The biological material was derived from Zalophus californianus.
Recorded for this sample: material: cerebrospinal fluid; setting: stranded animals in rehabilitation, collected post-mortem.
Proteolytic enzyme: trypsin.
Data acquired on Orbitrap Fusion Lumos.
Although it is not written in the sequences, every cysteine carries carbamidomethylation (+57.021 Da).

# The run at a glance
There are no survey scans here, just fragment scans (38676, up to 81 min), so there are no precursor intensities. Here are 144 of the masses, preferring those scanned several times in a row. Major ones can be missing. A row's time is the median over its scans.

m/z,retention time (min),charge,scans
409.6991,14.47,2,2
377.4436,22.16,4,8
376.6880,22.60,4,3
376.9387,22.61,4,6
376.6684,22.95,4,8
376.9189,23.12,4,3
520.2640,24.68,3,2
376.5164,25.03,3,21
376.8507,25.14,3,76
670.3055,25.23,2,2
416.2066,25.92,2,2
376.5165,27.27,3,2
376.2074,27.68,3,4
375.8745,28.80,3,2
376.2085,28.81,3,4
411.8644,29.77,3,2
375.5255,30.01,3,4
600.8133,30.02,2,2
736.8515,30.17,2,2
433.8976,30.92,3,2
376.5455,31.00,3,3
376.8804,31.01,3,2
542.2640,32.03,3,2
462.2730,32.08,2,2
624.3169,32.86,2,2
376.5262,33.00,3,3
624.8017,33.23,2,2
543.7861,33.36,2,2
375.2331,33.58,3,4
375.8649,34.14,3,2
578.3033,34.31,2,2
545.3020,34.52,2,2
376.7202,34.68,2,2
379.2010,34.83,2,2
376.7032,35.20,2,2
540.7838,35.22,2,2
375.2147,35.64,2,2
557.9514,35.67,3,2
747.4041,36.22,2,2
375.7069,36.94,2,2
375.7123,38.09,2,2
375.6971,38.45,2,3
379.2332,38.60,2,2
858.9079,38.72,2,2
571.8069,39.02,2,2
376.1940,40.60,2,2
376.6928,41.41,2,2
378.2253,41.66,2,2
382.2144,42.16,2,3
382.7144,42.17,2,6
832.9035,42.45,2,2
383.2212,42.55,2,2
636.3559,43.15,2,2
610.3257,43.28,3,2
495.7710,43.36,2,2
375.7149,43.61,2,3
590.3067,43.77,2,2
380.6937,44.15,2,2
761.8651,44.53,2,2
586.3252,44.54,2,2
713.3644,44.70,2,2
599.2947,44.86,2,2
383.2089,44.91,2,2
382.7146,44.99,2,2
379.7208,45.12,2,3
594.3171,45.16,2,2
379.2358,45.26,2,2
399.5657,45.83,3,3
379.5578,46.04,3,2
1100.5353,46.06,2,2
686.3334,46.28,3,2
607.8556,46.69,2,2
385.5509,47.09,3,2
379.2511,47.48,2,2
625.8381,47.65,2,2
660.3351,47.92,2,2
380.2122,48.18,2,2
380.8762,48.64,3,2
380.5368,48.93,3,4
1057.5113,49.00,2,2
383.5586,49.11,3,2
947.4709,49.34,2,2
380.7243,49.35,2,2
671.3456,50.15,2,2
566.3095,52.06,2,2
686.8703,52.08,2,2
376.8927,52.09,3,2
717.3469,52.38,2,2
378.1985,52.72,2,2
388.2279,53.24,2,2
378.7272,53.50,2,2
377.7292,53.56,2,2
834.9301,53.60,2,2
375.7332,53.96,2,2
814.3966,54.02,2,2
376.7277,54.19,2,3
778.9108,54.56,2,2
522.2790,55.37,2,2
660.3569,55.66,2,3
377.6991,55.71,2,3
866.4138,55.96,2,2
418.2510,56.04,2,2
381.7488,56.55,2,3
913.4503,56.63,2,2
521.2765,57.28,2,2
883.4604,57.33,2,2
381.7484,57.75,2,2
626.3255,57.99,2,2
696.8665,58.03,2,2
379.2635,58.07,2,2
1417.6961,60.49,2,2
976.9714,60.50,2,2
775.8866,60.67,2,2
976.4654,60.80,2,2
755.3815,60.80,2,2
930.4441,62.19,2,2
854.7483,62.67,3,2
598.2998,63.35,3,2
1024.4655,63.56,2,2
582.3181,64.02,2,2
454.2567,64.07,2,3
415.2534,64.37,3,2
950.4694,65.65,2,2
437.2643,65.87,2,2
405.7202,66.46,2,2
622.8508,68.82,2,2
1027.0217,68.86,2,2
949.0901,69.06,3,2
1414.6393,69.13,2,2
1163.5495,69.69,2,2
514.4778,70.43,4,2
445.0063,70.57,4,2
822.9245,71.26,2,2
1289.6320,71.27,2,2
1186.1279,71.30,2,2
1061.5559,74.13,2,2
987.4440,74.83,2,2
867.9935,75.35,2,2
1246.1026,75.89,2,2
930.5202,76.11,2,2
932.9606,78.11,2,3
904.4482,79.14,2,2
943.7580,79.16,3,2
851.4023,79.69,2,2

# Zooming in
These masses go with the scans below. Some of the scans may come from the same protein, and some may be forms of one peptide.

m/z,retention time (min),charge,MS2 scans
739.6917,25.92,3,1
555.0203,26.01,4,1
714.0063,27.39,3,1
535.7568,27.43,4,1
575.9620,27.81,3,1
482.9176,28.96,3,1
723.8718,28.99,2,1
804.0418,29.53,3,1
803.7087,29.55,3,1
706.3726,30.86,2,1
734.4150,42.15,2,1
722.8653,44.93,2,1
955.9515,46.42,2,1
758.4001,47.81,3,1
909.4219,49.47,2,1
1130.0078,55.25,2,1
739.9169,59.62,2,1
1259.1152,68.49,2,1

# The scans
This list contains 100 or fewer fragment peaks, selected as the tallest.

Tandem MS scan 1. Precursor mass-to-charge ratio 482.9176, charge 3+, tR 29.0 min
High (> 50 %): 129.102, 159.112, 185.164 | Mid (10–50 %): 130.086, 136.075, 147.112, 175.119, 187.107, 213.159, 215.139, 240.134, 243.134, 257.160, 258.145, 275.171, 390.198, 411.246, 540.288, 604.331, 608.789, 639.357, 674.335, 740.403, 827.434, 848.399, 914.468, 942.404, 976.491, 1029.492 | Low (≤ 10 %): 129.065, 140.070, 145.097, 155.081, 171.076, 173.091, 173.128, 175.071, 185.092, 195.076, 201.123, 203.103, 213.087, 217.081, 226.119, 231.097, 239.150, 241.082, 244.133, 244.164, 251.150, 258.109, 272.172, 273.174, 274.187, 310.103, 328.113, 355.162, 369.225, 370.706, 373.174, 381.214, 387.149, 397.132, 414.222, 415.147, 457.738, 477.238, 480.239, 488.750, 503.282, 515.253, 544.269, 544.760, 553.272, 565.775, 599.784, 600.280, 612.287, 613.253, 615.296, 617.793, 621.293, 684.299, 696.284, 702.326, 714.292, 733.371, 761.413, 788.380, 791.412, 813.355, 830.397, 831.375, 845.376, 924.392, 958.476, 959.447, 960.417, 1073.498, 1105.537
Matched peaks: 147.11 y1; 275.17 y2; 390.20 y3; 503.28 y4; 604.33 y5; 733.37 y6; 848.40 y7; 976.49 y8; 488.75 y8^2+; 1105.54 y9; 553.27 y9^2+; 617.79 y10^2+; 674.34 y11^2+; 213.16 b2; 129.10 y1-18; 130.09 y1-17; 257.16 y2-18; 258.15 y2-17; 373.17 y3-17; 831.38 y7-17; 958.48 y8-18; 480.24 y8-17^2+; 544.27 y9-18^2+; 544.76 y9-17^2+; 608.79 y10-18^2+; 185.16 a2; 477.24 parent-17^3+
Best match: VLEEKDETLDQK
Posterior probability: 99%
From: LOW QUALITY PROTEIN: microtubule-associated protein 1A (MAP1A, A0A6J2BBF2)
Looks chimeric with: SVETDSSTVEHVR [z=3] - 175.12 y1; 187.11 b2; 274.19 y2; 411.25 y3; 540.29 y4; 639.36 y5; 740.40 y6; 827.43 y7; 914.47 y8; 1029.49 y9

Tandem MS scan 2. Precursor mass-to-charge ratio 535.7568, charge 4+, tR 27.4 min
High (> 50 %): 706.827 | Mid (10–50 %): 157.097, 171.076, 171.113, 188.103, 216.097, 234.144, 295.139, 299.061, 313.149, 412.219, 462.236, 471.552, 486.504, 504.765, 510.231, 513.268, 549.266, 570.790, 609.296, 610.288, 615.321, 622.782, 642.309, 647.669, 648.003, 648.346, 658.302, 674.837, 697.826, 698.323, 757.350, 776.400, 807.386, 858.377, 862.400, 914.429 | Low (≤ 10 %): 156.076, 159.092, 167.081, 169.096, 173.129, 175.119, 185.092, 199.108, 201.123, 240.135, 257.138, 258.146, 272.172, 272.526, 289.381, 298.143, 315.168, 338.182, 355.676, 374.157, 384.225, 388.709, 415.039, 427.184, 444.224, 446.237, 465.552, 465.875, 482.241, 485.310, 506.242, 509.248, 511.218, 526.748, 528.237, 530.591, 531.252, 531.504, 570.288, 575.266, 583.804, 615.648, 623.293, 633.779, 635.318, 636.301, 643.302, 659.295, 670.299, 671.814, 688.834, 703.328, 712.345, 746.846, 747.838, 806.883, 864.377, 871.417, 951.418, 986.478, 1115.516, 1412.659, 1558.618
Matched peaks: 234.14 y2; 462.24 y4; 549.27 y5; 858.38 y8; 986.48 y9; 1115.52 y10; 622.78 y11^2+; 658.30 y12^2+; 1412.66 y13; 706.83 y13^2+; 471.55 y13^3+; 757.35 y14^2+; 806.88 y15^2+; 914.43 y17^2+; 642.31 y18^3+; 216.10 b2; 313.15 b3; 528.24 b5; 531.25 b15^3+; 636.30 b18^3+; 444.22 y4-18; 697.83 y13-18^2+; 698.32 y13-17^2+; 862.40 y16-17^2+; 295.14 b3-18; 510.23 b5-18; 511.22 b5-17; 609.30 b6-18; 610.29 b6-17; 807.39 b8-18; 188.10 a2; 531.50 parent-17^4+; 157.10 internal PS-28; 167.08 internal PS-18; 169.10 internal PA; 171.11 internal TP-28; 173.13 internal VT-28; 185.09 internal PS; 199.11 internal TP; 201.12 internal VT; 240.14 internal EK-18; 258.15 internal EK; 315.17 internal SQV; 412.22 internal PSQV; 427.18 internal PAEE; 513.27 internal PSQVT; 670.30 internal PAEEKD
Best match: NTPSQVTPAEEKDGHSPMSK
Posterior probability: 99%
From: LOW QUALITY PROTEIN: microtubule-associated protein 1A (MAP1A, A0A6J2BBF2)

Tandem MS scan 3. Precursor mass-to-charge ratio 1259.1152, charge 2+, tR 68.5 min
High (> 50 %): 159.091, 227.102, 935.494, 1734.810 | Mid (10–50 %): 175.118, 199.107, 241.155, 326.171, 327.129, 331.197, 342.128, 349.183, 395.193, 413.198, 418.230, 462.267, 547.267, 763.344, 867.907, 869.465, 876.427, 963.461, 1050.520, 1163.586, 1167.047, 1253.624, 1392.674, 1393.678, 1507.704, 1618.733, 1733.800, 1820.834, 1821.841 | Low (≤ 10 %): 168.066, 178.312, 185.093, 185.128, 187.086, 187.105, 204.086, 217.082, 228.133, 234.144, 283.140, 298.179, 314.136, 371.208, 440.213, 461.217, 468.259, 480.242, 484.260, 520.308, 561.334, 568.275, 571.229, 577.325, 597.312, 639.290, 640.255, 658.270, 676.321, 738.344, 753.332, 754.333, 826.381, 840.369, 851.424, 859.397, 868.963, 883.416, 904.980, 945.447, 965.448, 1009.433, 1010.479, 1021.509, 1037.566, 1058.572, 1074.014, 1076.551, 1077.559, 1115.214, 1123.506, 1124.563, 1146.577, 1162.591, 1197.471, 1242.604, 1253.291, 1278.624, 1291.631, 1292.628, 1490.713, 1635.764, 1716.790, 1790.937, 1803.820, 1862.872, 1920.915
Matched peaks: 234.14 y2; 331.20 y3; 418.23 y4; 547.27 y5; 676.32 y6; 763.34 y7; 876.43 y8; 963.46 y9; 1076.55 y10; 1163.59 y11; 1291.63 y12; 1392.67 y13; 1507.70 y14; 1733.80 y16; 1820.83 y17; 185.13 b2; 371.21 b3; 468.26 b4; 859.40 y8-17; 945.45 y9-18; 1618.73 y15-18; 1716.79 y16-17; 1803.82 y17-17; 314.14 internal SPE; 326.17 internal PEV; 342.13 internal PED; 658.27 internal PEDTQS; 159.09 Imm-W; 1077.56 y10 isotope; 1292.63 y12 isotope; 1393.68 y13 isotope; 1734.81 y16 isotope; 1821.84 y17 isotope
Best match: ALWPEVSPEDTQSLSLSEESPSK isolated at M+1
Posterior probability: 99%
From: LOW QUALITY PROTEIN: microtubule-associated protein 1A (MAP1A, A0A6J2BBF2)

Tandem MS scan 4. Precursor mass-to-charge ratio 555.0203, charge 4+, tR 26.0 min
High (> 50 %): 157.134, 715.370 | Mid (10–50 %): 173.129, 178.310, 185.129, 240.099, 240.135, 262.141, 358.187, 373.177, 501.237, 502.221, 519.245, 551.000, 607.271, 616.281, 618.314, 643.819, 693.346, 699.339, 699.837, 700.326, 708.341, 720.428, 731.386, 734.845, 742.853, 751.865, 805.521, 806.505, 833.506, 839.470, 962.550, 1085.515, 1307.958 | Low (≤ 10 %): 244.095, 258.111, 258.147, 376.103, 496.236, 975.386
Matched peaks: 262.14 y2; 519.25 y4; 618.31 y5; 715.37 y6; 358.19 y6^2+; 185.13 b2; 643.82 b11^2+; 708.34 b12^2+; 373.18 y3-18; 501.24 y4-18; 502.22 y4-17; 700.33 y12-18^2+; 699.34 b12-18^2+; 742.85 b13-18^2+; 157.13 a2; 240.10 internal QE-18; 258.11 internal QE; 699.84 b12-18^2+ isotope
Best match: ALEDKDKTQEQESPVQEDK
Posterior probability: 90%
From: LOW QUALITY PROTEIN: microtubule-associated protein 1A (MAP1A, A0A6J2BBF2)

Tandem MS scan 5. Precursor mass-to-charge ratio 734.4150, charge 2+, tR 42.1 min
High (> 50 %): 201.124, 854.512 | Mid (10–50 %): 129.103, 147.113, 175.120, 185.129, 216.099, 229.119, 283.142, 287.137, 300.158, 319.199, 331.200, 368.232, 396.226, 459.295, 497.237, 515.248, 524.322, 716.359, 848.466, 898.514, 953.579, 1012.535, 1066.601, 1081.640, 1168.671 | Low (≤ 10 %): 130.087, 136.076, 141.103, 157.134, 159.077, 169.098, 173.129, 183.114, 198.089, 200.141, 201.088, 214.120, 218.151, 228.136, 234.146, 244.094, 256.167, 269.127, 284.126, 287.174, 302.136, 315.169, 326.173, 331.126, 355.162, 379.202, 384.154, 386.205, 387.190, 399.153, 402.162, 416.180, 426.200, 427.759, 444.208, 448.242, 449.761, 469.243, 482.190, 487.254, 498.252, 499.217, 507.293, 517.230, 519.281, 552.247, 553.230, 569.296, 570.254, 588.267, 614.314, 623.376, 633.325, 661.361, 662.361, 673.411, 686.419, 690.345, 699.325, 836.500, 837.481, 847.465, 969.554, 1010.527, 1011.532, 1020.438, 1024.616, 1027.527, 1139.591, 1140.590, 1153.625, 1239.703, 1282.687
Matched peaks: 147.11 y1; 234.15 y2; 331.20 y3; 459.30 y4; 686.42 y6; 854.51 y8; 427.76 y8^2+; 953.58 y9; 1024.62 y10; 1081.64 y11; 1168.67 y12; 1239.70 y13; 229.12 b2; 300.16 b3; 387.19 b4; 444.21 b5; 515.25 b6; 614.31 b7; 661.36 b14^2+; 129.10 y1-18; 130.09 y1-17; 836.50 y8-18; 837.48 y8-17; 426.20 b5-18; 497.24 b6-18; 201.12 a2; 487.25 a6; 141.10 internal PA-28; 157.13 internal LA-28; 159.08 internal AS; 169.10 internal PA; 185.13 internal LA; 198.09 internal ASG-18; 200.14 internal NL-28; 216.10 internal ASG; 228.14 internal NL; 283.14 internal PAN; 287.14 internal ASGA; 315.17 internal SGAV; 396.23 internal PANL; 524.32 internal PANLK
Best match: DLASGAVPANLKPSK
Posterior probability: 99%
From: LOW QUALITY PROTEIN: microtubule-associated protein 1A (MAP1A, A0A6J2BBF2)

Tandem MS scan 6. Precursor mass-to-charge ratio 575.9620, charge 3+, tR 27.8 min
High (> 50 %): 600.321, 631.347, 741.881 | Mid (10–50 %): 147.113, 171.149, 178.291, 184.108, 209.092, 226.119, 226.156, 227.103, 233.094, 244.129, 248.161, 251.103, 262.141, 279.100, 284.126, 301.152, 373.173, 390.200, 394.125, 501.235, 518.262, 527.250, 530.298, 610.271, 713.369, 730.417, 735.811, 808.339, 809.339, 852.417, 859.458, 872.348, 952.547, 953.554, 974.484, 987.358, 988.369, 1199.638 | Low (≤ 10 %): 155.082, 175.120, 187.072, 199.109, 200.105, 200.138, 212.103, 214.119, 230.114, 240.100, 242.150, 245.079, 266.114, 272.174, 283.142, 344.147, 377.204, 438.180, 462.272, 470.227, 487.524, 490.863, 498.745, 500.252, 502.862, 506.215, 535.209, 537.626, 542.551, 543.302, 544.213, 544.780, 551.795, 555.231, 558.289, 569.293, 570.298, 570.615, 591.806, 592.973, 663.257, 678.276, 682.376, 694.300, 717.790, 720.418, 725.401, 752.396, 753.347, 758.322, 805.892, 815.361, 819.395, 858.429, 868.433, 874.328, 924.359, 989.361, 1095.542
Matched peaks: 147.11 y1; 262.14 y2; 390.20 y3; 518.26 y4; 631.35 y5; 730.42 y6; 859.46 y7; 974.48 y8; 551.80 y9^2+; 1199.64 y10; 600.32 y10^2+; 713.37 y12^2+; 741.88 y13^2+; 244.13 b2; 301.15 b3; 527.25 b5; 752.40 b7; 498.75 b9^2+; 1095.54 b10; 373.17 y3-17; 500.25 y4-18; 501.24 y4-17; 591.81 y10-17^2+; 226.12 b2-18; 227.10 b2-17; 283.14 b3-18; 284.13 b3-17; 155.08 internal GP; 226.16 internal PK; 242.15 internal LQ; 245.08 internal DE; 344.15 internal DEV; 470.23 internal EPKD; 569.29 internal PKDEV
Best match: DKGPEPKDEVLQQDK
Posterior probability: 99%
From: LOW QUALITY PROTEIN: microtubule-associated protein 1A (MAP1A, A0A6J2BBF2)

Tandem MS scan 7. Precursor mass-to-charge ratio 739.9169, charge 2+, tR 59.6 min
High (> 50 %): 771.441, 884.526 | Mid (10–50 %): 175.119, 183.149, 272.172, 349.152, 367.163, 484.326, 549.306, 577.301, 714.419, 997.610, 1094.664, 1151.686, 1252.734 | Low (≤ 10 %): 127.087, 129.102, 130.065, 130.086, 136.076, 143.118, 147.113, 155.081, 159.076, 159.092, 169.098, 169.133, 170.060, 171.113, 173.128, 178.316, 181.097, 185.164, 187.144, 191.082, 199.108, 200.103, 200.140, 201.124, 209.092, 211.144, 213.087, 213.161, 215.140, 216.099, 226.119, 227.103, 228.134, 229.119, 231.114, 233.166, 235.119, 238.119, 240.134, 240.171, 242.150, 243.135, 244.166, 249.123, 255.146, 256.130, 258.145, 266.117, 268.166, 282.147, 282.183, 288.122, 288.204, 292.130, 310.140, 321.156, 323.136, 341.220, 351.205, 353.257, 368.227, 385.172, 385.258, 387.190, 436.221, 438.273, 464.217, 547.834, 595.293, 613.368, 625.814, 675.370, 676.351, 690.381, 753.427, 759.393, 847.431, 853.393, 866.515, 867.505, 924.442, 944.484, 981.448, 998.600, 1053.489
Matched peaks: 175.12 y1; 272.17 y2; 385.26 y3; 484.33 y4; 613.37 y5; 714.42 y6; 771.44 y7; 884.53 y8; 997.61 y9; 1094.66 y10; 547.83 y10^2+; 1151.69 y11; 1252.73 y12; 227.10 b2; 385.17 b4; 255.15 y2-17; 368.23 y3-17; 753.43 y7-18; 866.52 y8-18; 867.51 y8-17; 209.09 b2-18; 310.14 b3-18; 367.16 b4-18; 464.22 b5-18; 577.30 b6-18; 690.38 b7-18; 199.11 a2; 127.09 internal GP-28; 143.12 internal LG-28; 155.08 internal GP; 159.08 internal TG; 171.11 internal LG; 183.15 internal PI-28; 185.16 internal VL-28; 201.12 internal EV-28; 211.14 internal PI; 213.16 internal VL; 229.12 internal EV; 238.12 internal PTG-18; 256.13 internal PTG; 268.17 internal GPI; 288.12 internal GTE; 387.19 internal GTEV
Best match: EPTGPILGTEVLPR
Posterior probability: 99%
From: LOW QUALITY PROTEIN: microtubule-associated protein 1A (MAP1A, A0A6J2BBF2)

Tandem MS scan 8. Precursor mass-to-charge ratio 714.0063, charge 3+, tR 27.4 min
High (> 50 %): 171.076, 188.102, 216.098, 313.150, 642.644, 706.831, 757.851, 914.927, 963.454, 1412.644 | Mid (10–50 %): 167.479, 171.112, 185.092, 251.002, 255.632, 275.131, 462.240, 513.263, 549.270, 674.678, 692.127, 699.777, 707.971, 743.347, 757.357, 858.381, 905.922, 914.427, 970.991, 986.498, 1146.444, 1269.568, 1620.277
Same neutral mass as scan 2, at another charge and at about the same time. The peaks in common include that scan's b3, y4, y5, y8, y13, y13^2+, y14^2+ and y17^2+.
Matched peaks: 462.24 y4; 549.27 y5; 743.35 y7; 858.38 y8; 1412.64 y13; 706.83 y13^2+; 757.36 y14^2+; 914.43 y17^2+; 216.10 b2; 313.15 b3; 905.92 y17-17^2+; 188.10 a2; 185.09 internal PS; 513.26 internal PSQVT; 914.93 y17^2+ isotope
Best match: NTPSQVTPAEEKDGHSPMSK
Posterior probability: 90%
From: LOW QUALITY PROTEIN: microtubule-associated protein 1A (MAP1A, A0A6J2BBF2)

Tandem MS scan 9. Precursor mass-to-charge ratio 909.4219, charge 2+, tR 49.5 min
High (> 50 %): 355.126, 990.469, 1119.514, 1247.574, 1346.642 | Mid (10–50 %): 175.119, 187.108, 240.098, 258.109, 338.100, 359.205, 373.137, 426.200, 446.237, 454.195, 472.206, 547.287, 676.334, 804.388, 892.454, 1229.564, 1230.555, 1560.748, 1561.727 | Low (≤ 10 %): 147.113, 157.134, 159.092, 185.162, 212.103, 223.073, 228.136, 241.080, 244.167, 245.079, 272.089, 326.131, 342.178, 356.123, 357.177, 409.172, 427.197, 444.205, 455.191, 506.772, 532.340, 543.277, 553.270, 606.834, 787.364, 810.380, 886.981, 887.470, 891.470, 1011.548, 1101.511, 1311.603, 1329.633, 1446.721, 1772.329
Matched peaks: 175.12 y1; 359.21 y3; 446.24 y4; 547.29 y5; 676.33 y6; 804.39 y7; 990.47 y8; 1119.51 y9; 1247.57 y10; 1346.64 y11; 1560.75 y13; 258.11 b2; 373.14 b3; 472.21 b4; 342.18 y3-17; 787.36 y7-17; 1101.51 y9-18; 1229.56 y10-18; 1230.56 y10-17; 240.10 b2-18; 241.08 b2-17; 355.13 b3-18; 454.20 b4-18; 553.27 b5-18; 228.14 internal VQ; 357.18 internal VQE; 159.09 Imm-W
Best match: EQDVVQEWQETSPSR
Posterior probability: 99%
From: LOW QUALITY PROTEIN: microtubule-associated protein 1A (MAP1A, A0A6J2BBF2)

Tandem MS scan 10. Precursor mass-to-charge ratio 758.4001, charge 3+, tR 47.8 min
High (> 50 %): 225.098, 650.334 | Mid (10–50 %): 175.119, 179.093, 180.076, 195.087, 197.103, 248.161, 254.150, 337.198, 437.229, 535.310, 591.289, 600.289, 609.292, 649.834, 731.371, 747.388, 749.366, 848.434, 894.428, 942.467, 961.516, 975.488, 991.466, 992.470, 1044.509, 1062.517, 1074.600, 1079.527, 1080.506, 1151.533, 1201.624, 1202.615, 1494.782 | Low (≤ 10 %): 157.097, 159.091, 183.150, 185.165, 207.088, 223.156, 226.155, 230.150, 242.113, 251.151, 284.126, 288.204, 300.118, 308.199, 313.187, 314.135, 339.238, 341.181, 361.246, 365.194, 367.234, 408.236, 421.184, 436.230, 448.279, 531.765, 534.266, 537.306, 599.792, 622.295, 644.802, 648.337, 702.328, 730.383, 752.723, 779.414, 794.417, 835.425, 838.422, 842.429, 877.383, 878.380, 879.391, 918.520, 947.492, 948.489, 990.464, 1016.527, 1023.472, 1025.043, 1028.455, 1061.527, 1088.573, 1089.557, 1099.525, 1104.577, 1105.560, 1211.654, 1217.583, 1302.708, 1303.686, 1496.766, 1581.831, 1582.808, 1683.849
Matched peaks: 248.16 y2; 361.25 y3; 448.28 y4; 535.31 y5; 650.33 y6; 747.39 y7; 848.43 y8; 961.52 y9; 1074.60 y10; 1211.65 y11; 1494.78 y14; 1581.83 y15; 1025.04 y20^2+; 225.10 b2; 779.41 b8; 1062.52 b11; 531.77 b11^2+; 600.29 b12^2+; 230.15 y2-18; 365.19 y7-18^2+; 1016.53 y20-17^2+; 207.09 b2-18; 1044.51 b11-18; 591.29 b12-18^2+; 197.10 a2; 752.72 parent-17^3+; 157.10 internal GV; 223.16 internal HI-28; 242.11 internal SPG; 251.15 internal HI; 254.15 internal PGV; 284.13 internal PGE; 300.12 internal PDS; 314.14 internal TPD; 341.18 internal SPGV; 367.23 internal PGVI; 421.18 internal PGEH; 534.27 internal PGEHI
Best match: HSPGVITSPGEHILTPDSSLTK
Posterior probability: 99%
From: LOW QUALITY PROTEIN: microtubule-associated protein 1A (MAP1A, A0A6J2BBF2)

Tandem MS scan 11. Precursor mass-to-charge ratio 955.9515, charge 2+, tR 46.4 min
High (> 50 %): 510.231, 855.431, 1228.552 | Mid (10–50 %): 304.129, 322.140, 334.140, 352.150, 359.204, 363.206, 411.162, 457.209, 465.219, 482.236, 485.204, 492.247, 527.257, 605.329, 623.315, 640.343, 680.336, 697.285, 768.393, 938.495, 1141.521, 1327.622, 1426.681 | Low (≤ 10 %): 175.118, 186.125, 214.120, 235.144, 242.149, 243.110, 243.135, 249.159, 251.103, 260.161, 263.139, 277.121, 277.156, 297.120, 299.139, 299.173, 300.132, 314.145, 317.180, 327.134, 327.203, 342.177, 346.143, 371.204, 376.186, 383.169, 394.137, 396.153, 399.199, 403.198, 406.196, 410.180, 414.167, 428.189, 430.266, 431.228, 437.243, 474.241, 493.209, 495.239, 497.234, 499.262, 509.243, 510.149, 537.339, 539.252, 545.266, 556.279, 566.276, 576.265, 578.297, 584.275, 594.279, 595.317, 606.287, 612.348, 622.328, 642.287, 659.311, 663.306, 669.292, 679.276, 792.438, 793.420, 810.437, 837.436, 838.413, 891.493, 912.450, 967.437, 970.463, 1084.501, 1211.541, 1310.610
Matched peaks: 175.12 y1; 359.20 y3; 545.27 y5; 659.31 y6; 855.43 y8; 970.46 y9; 1084.50 y10; 1141.52 y11; 1228.55 y12; 1327.62 y13; 1426.68 y14; 322.14 b3; 485.20 b4; 584.28 b5; 342.18 y3-17; 527.26 y5-18; 642.29 y6-17; 838.41 y8-17; 1211.54 y12-17; 1310.61 y13-17; 304.13 b3-18; 457.21 a4; 556.28 a5; 396.15 internal SYY-18; 414.17 internal SYY; 497.23 internal PVNGE
Best match: ASYYVVSGNDPVNGEPSR
Posterior probability: 99%
From: LOW QUALITY PROTEIN: microtubule-associated protein 1A (MAP1A, A0A6J2BBF2)

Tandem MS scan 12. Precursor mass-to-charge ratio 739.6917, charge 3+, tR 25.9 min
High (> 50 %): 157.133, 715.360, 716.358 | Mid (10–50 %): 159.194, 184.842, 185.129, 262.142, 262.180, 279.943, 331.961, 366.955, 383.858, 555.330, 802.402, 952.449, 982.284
The same neutral mass as scan 4, in a different charge state and at about the same time. Recurring here: scan 4's b2, y2 and y6.
Matched peaks: 262.14 y2; 715.36 y6; 802.40 y7; 952.45 y16^2+; 185.13 b2; 157.13 a2
Best match: ALEDKDKTQEQESPVQEDK
Posterior probability: 90%
From: LOW QUALITY PROTEIN: microtubule-associated protein 1A (MAP1A, A0A6J2BBF2)

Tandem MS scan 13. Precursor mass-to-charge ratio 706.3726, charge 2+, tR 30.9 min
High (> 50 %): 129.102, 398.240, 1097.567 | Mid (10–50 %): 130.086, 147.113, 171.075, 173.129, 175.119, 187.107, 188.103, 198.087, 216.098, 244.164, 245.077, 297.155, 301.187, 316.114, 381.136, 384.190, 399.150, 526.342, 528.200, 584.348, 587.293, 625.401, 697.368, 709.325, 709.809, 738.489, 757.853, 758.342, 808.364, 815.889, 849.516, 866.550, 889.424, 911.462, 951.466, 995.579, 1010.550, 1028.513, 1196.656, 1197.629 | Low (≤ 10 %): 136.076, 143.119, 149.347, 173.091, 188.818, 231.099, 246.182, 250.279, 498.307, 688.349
Matched peaks: 147.11 y1; 244.16 y2; 301.19 y3; 398.24 y4; 526.34 y5; 625.40 y6; 738.49 y7; 866.55 y8; 995.58 y9; 498.31 y9^2+; 584.35 y11^2+; 245.08 b2; 316.11 b3; 129.10 y1-18; 130.09 y1-17; 849.52 y8-17; 399.15 b4-18; 528.20 b5-18; 697.37 parent-18^2+
Best match: EDATEQIVKPGPK
Posterior probability: 90%
From: LOW QUALITY PROTEIN: microtubule-associated protein 1A (MAP1A, A0A6J2BBF2)

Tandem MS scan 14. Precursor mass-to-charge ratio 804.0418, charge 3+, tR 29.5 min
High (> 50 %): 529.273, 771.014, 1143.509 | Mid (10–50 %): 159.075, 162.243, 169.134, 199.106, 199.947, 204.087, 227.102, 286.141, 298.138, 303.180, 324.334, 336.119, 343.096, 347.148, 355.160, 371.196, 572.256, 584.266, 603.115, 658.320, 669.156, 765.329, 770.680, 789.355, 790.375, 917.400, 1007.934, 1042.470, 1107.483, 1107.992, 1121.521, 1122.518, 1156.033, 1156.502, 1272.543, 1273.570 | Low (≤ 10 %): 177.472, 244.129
Matched peaks: 303.18 y2; 529.27 y4; 658.32 y5; 789.36 y6; 917.40 y7; 1143.51 y9; 572.26 y9^2+; 1272.54 y10; 1042.47 y18^2+; 770.68 y20^3+; 169.13 a2; 298.14 internal PEA; 355.16 internal PEQ; 771.01 y20^3+ isotope
Best match: VPEASESHATKEPEQMEPEQR isolated at M+1
Posterior probability: 90%
From: LOW QUALITY PROTEIN: microtubule-associated protein 1A (MAP1A, A0A6J2BBF2)

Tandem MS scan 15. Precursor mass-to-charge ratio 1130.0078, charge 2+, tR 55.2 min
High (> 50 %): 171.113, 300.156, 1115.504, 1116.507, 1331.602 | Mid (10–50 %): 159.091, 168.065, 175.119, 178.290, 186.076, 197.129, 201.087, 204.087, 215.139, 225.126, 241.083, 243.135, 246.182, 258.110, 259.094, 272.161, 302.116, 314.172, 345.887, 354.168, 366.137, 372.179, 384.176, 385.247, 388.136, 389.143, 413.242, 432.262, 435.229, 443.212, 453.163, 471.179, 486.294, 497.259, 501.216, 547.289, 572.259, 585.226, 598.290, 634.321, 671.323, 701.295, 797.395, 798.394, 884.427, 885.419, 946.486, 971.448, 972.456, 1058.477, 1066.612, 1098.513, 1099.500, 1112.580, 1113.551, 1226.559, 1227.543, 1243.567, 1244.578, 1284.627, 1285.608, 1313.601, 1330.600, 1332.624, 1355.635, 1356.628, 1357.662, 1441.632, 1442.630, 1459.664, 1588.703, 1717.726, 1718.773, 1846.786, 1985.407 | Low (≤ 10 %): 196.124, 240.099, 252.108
Matched peaks: 246.18 y2; 432.26 y3; 547.29 y4; 634.32 y5; 797.40 y6; 884.43 y7; 971.45 y8; 1058.48 y9; 1115.50 y10; 1243.57 y11; 1330.60 y12; 1588.70 y14; 1717.73 y15; 1846.79 y16; 171.11 b2; 300.16 b3; 413.24 b4; 671.32 b6; 1441.63 y13-18; 1442.63 y13-17; 272.16 a3; 385.25 a4; 314.17 internal AEL; 354.17 internal ELE-18; 372.18 internal ELE; 388.14 internal EEE; 443.21 internal AELE; 453.16 internal SYSD; 159.09 Imm-W; 972.46 y8 isotope
Best match: VAELEEEQ[Deamidated]SQGSSSYSDWVK
Posterior probability: 90%
From: LOW QUALITY PROTEIN: microtubule-associated protein 1A (MAP1A, A0A6J2BBF2)

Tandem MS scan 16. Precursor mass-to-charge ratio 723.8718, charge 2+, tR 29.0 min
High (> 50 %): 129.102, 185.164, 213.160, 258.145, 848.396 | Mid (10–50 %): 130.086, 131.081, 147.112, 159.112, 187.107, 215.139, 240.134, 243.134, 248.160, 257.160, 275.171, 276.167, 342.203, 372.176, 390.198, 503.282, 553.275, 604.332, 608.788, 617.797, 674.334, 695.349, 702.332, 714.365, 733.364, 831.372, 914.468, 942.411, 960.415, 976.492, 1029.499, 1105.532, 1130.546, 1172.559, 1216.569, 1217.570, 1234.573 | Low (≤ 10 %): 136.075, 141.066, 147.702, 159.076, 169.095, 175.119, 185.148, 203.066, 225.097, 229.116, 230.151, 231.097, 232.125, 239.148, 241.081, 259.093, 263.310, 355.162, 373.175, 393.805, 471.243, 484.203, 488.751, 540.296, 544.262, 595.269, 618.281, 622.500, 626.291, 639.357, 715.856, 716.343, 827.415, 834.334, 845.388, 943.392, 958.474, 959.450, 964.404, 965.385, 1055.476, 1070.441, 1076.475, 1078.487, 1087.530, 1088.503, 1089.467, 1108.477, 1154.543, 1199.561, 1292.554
The same neutral mass as scan 1, in a different charge state and at about the same time. The peaks in common include scan 1's y6, y7, y8, y8^2+, y9, y9^2+, y10^2+ and y11^2+.
Matched peaks: 147.11 y1; 275.17 y2; 390.20 y3; 503.28 y4; 604.33 y5; 733.36 y6; 848.40 y7; 976.49 y8; 488.75 y8^2+; 1105.53 y9; 553.28 y9^2+; 1234.57 y10; 617.80 y10^2+; 674.33 y11^2+; 213.16 b2; 342.20 b3; 471.24 b4; 714.37 b6; 1172.56 b10; 129.10 y1-18; 130.09 y1-17; 257.16 y2-18; 258.15 y2-17; 373.18 y3-17; 716.34 y6-17; 831.37 y7-17; 958.47 y8-18; 959.45 y8-17; 1087.53 y9-18; 1088.50 y9-17; 544.26 y9-18^2+; 1216.57 y10-18; 1217.57 y10-17; 608.79 y10-18^2+; 1154.54 b10-18; 185.16 a2; 215.14 internal TL; 229.12 internal LD; 231.10 internal ET; 241.08 internal EE-18; 243.13 internal LE; 259.09 internal EE; 372.18 internal LEE
Best match: VLEEKDETLDQK
Posterior probability: 99%
From: LOW QUALITY PROTEIN: microtubule-associated protein 1A (MAP1A, A0A6J2BBF2)
Looks chimeric with: SVETDSSTVEHVR [z=2] - 175.12 y1; 187.11 b2; 639.36 y5; 914.47 y8; 1029.50 y9; 1130.55 y10

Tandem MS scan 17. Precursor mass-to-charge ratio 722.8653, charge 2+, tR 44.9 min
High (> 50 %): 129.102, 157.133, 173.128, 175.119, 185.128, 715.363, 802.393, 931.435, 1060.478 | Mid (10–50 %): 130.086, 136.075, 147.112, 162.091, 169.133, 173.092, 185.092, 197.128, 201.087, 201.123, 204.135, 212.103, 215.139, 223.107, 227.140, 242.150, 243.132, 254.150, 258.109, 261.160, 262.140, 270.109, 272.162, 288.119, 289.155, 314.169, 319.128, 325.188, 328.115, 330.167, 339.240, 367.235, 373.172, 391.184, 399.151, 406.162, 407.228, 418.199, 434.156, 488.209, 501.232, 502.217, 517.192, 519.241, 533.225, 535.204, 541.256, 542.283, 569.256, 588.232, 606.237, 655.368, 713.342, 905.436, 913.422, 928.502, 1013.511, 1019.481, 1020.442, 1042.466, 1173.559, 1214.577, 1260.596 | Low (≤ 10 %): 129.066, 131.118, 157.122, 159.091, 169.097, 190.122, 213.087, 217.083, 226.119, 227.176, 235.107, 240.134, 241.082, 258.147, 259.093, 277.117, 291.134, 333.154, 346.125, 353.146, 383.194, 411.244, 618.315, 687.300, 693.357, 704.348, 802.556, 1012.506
Matched peaks: 147.11 y1; 262.14 y2; 391.18 y3; 519.24 y4; 618.32 y5; 715.36 y6; 802.39 y7; 931.44 y8; 1060.48 y9; 1173.56 y10; 1260.60 y11; 185.13 b2; 272.16 b3; 129.10 y1-18; 130.09 y1-17; 373.17 y3-18; 501.23 y4-18; 502.22 y4-17; 913.42 y8-18; 1042.47 y9-18; 254.15 b3-18; 367.24 b4-18; 157.13 a2; 169.13 internal PV-28; 173.13 internal LS-28; 185.09 internal SP; 197.13 internal PV; 201.12 internal LS; 215.14 internal LE-28; 217.08 internal ES; 241.08 internal EE-18; 243.13 internal LE; 258.11 internal QE; 259.09 internal EE; 325.19 internal PVQ; 328.12 internal EES-18; 330.17 internal SLE; 346.13 internal EES; 569.26 internal PVQED
Best match: ALSLEESPVQEDK
Posterior probability: 99%
From: LOW QUALITY PROTEIN: microtubule-associated protein 1A (MAP1A, A0A6J2BBF2)
Looks chimeric with: AIEINPDSAQPYK [z=2] - 314.17 b3; 407.23 y3; 693.36 y6; 905.44 y8; 1019.48 y9

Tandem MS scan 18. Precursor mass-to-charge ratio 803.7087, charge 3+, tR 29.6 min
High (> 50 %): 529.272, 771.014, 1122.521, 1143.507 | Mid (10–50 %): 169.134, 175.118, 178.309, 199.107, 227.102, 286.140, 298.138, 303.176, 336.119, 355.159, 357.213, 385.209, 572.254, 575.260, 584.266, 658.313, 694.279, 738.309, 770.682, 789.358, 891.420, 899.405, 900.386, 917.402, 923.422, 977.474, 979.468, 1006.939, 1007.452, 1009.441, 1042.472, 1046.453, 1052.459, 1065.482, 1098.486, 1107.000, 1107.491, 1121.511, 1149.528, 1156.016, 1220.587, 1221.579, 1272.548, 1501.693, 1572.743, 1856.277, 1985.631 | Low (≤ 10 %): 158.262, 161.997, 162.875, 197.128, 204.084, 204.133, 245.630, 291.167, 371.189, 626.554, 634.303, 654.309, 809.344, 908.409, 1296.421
Matched peaks: 175.12 y1; 303.18 y2; 529.27 y4; 658.31 y5; 789.36 y6; 917.40 y7; 1046.45 y8; 1143.51 y9; 572.25 y9^2+; 1272.55 y10; 1501.69 y12; 1572.74 y13; 1042.47 y18^2+; 1107.00 y19^2+; 770.68 y20^3+; 197.13 b2; 908.41 b9; 899.41 y7-18; 900.39 y7-17; 1098.49 y19-17^2+; 169.13 a2; 298.14 internal PEA; 355.16 internal PEQ
Best match: VPEASESHATKEPEQMEPEQR
Posterior probability: 99%
From: LOW QUALITY PROTEIN: microtubule-associated protein 1A (MAP1A, A0A6J2BBF2)
Looks chimeric with: IGDVVGSSGANQQTSGK [z=2] - 204.13 y2; 286.14 b3; 291.17 y3; 385.21 b4; 1121.51 y12; 1220.59 y13

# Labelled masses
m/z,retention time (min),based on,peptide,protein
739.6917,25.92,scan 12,ALEDKDKTQEQESPVQEDK,MAP1A
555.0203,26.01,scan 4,ALEDKDKTQEQESPVQEDK,MAP1A
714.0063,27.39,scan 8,NTPSQVTPAEEKDGHSPMSK,MAP1A
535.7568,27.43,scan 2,NTPSQVTPAEEKDGHSPMSK,MAP1A
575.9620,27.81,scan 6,DKGPEPKDEVLQQDK,MAP1A
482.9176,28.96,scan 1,VLEEKDETLDQK,MAP1A
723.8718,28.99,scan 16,VLEEKDETLDQK,MAP1A
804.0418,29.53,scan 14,VPEASESHATKEPEQMEPEQR isolated at M+1,MAP1A
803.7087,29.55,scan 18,VPEASESHATKEPEQMEPEQR,MAP1A
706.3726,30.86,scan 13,EDATEQIVKPGPK,MAP1A
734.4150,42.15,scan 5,DLASGAVPANLKPSK,MAP1A
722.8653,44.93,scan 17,ALSLEESPVQEDK,MAP1A
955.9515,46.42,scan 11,ASYYVVSGNDPVNGEPSR,MAP1A
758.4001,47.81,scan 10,HSPGVITSPGEHILTPDSSLTK,MAP1A
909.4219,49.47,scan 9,EQDVVQEWQETSPSR,MAP1A
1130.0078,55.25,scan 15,VAELEEEQ[Deamidated]SQGSSSYSDWVK,MAP1A
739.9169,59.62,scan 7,EPTGPILGTEVLPR,MAP1A
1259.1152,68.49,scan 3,ALWPEVSPEDTQSLSLSEESPSK isolated at M+1,MAP1A

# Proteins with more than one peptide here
- Scans 1, 2, 3, 4, 5, 6, 7, 8, 9, 10, 11, 12, 13, 14, 15, 16, 17 and 18: 14 peptides of LOW QUALITY PROTEIN: microtubule-associated protein 1A (MAP1A, A0A6J2BBF2). These scans cover residues 344-363, 536-550, 1280-1292, 1345-1358, 1422-1444, 1542-1563, 1596-1610, 1688-1699, 1784-1802, 1835-1847, 1858-1872, 2148-2168, 2866-2885 and 2934-2951 of its 3020 residues.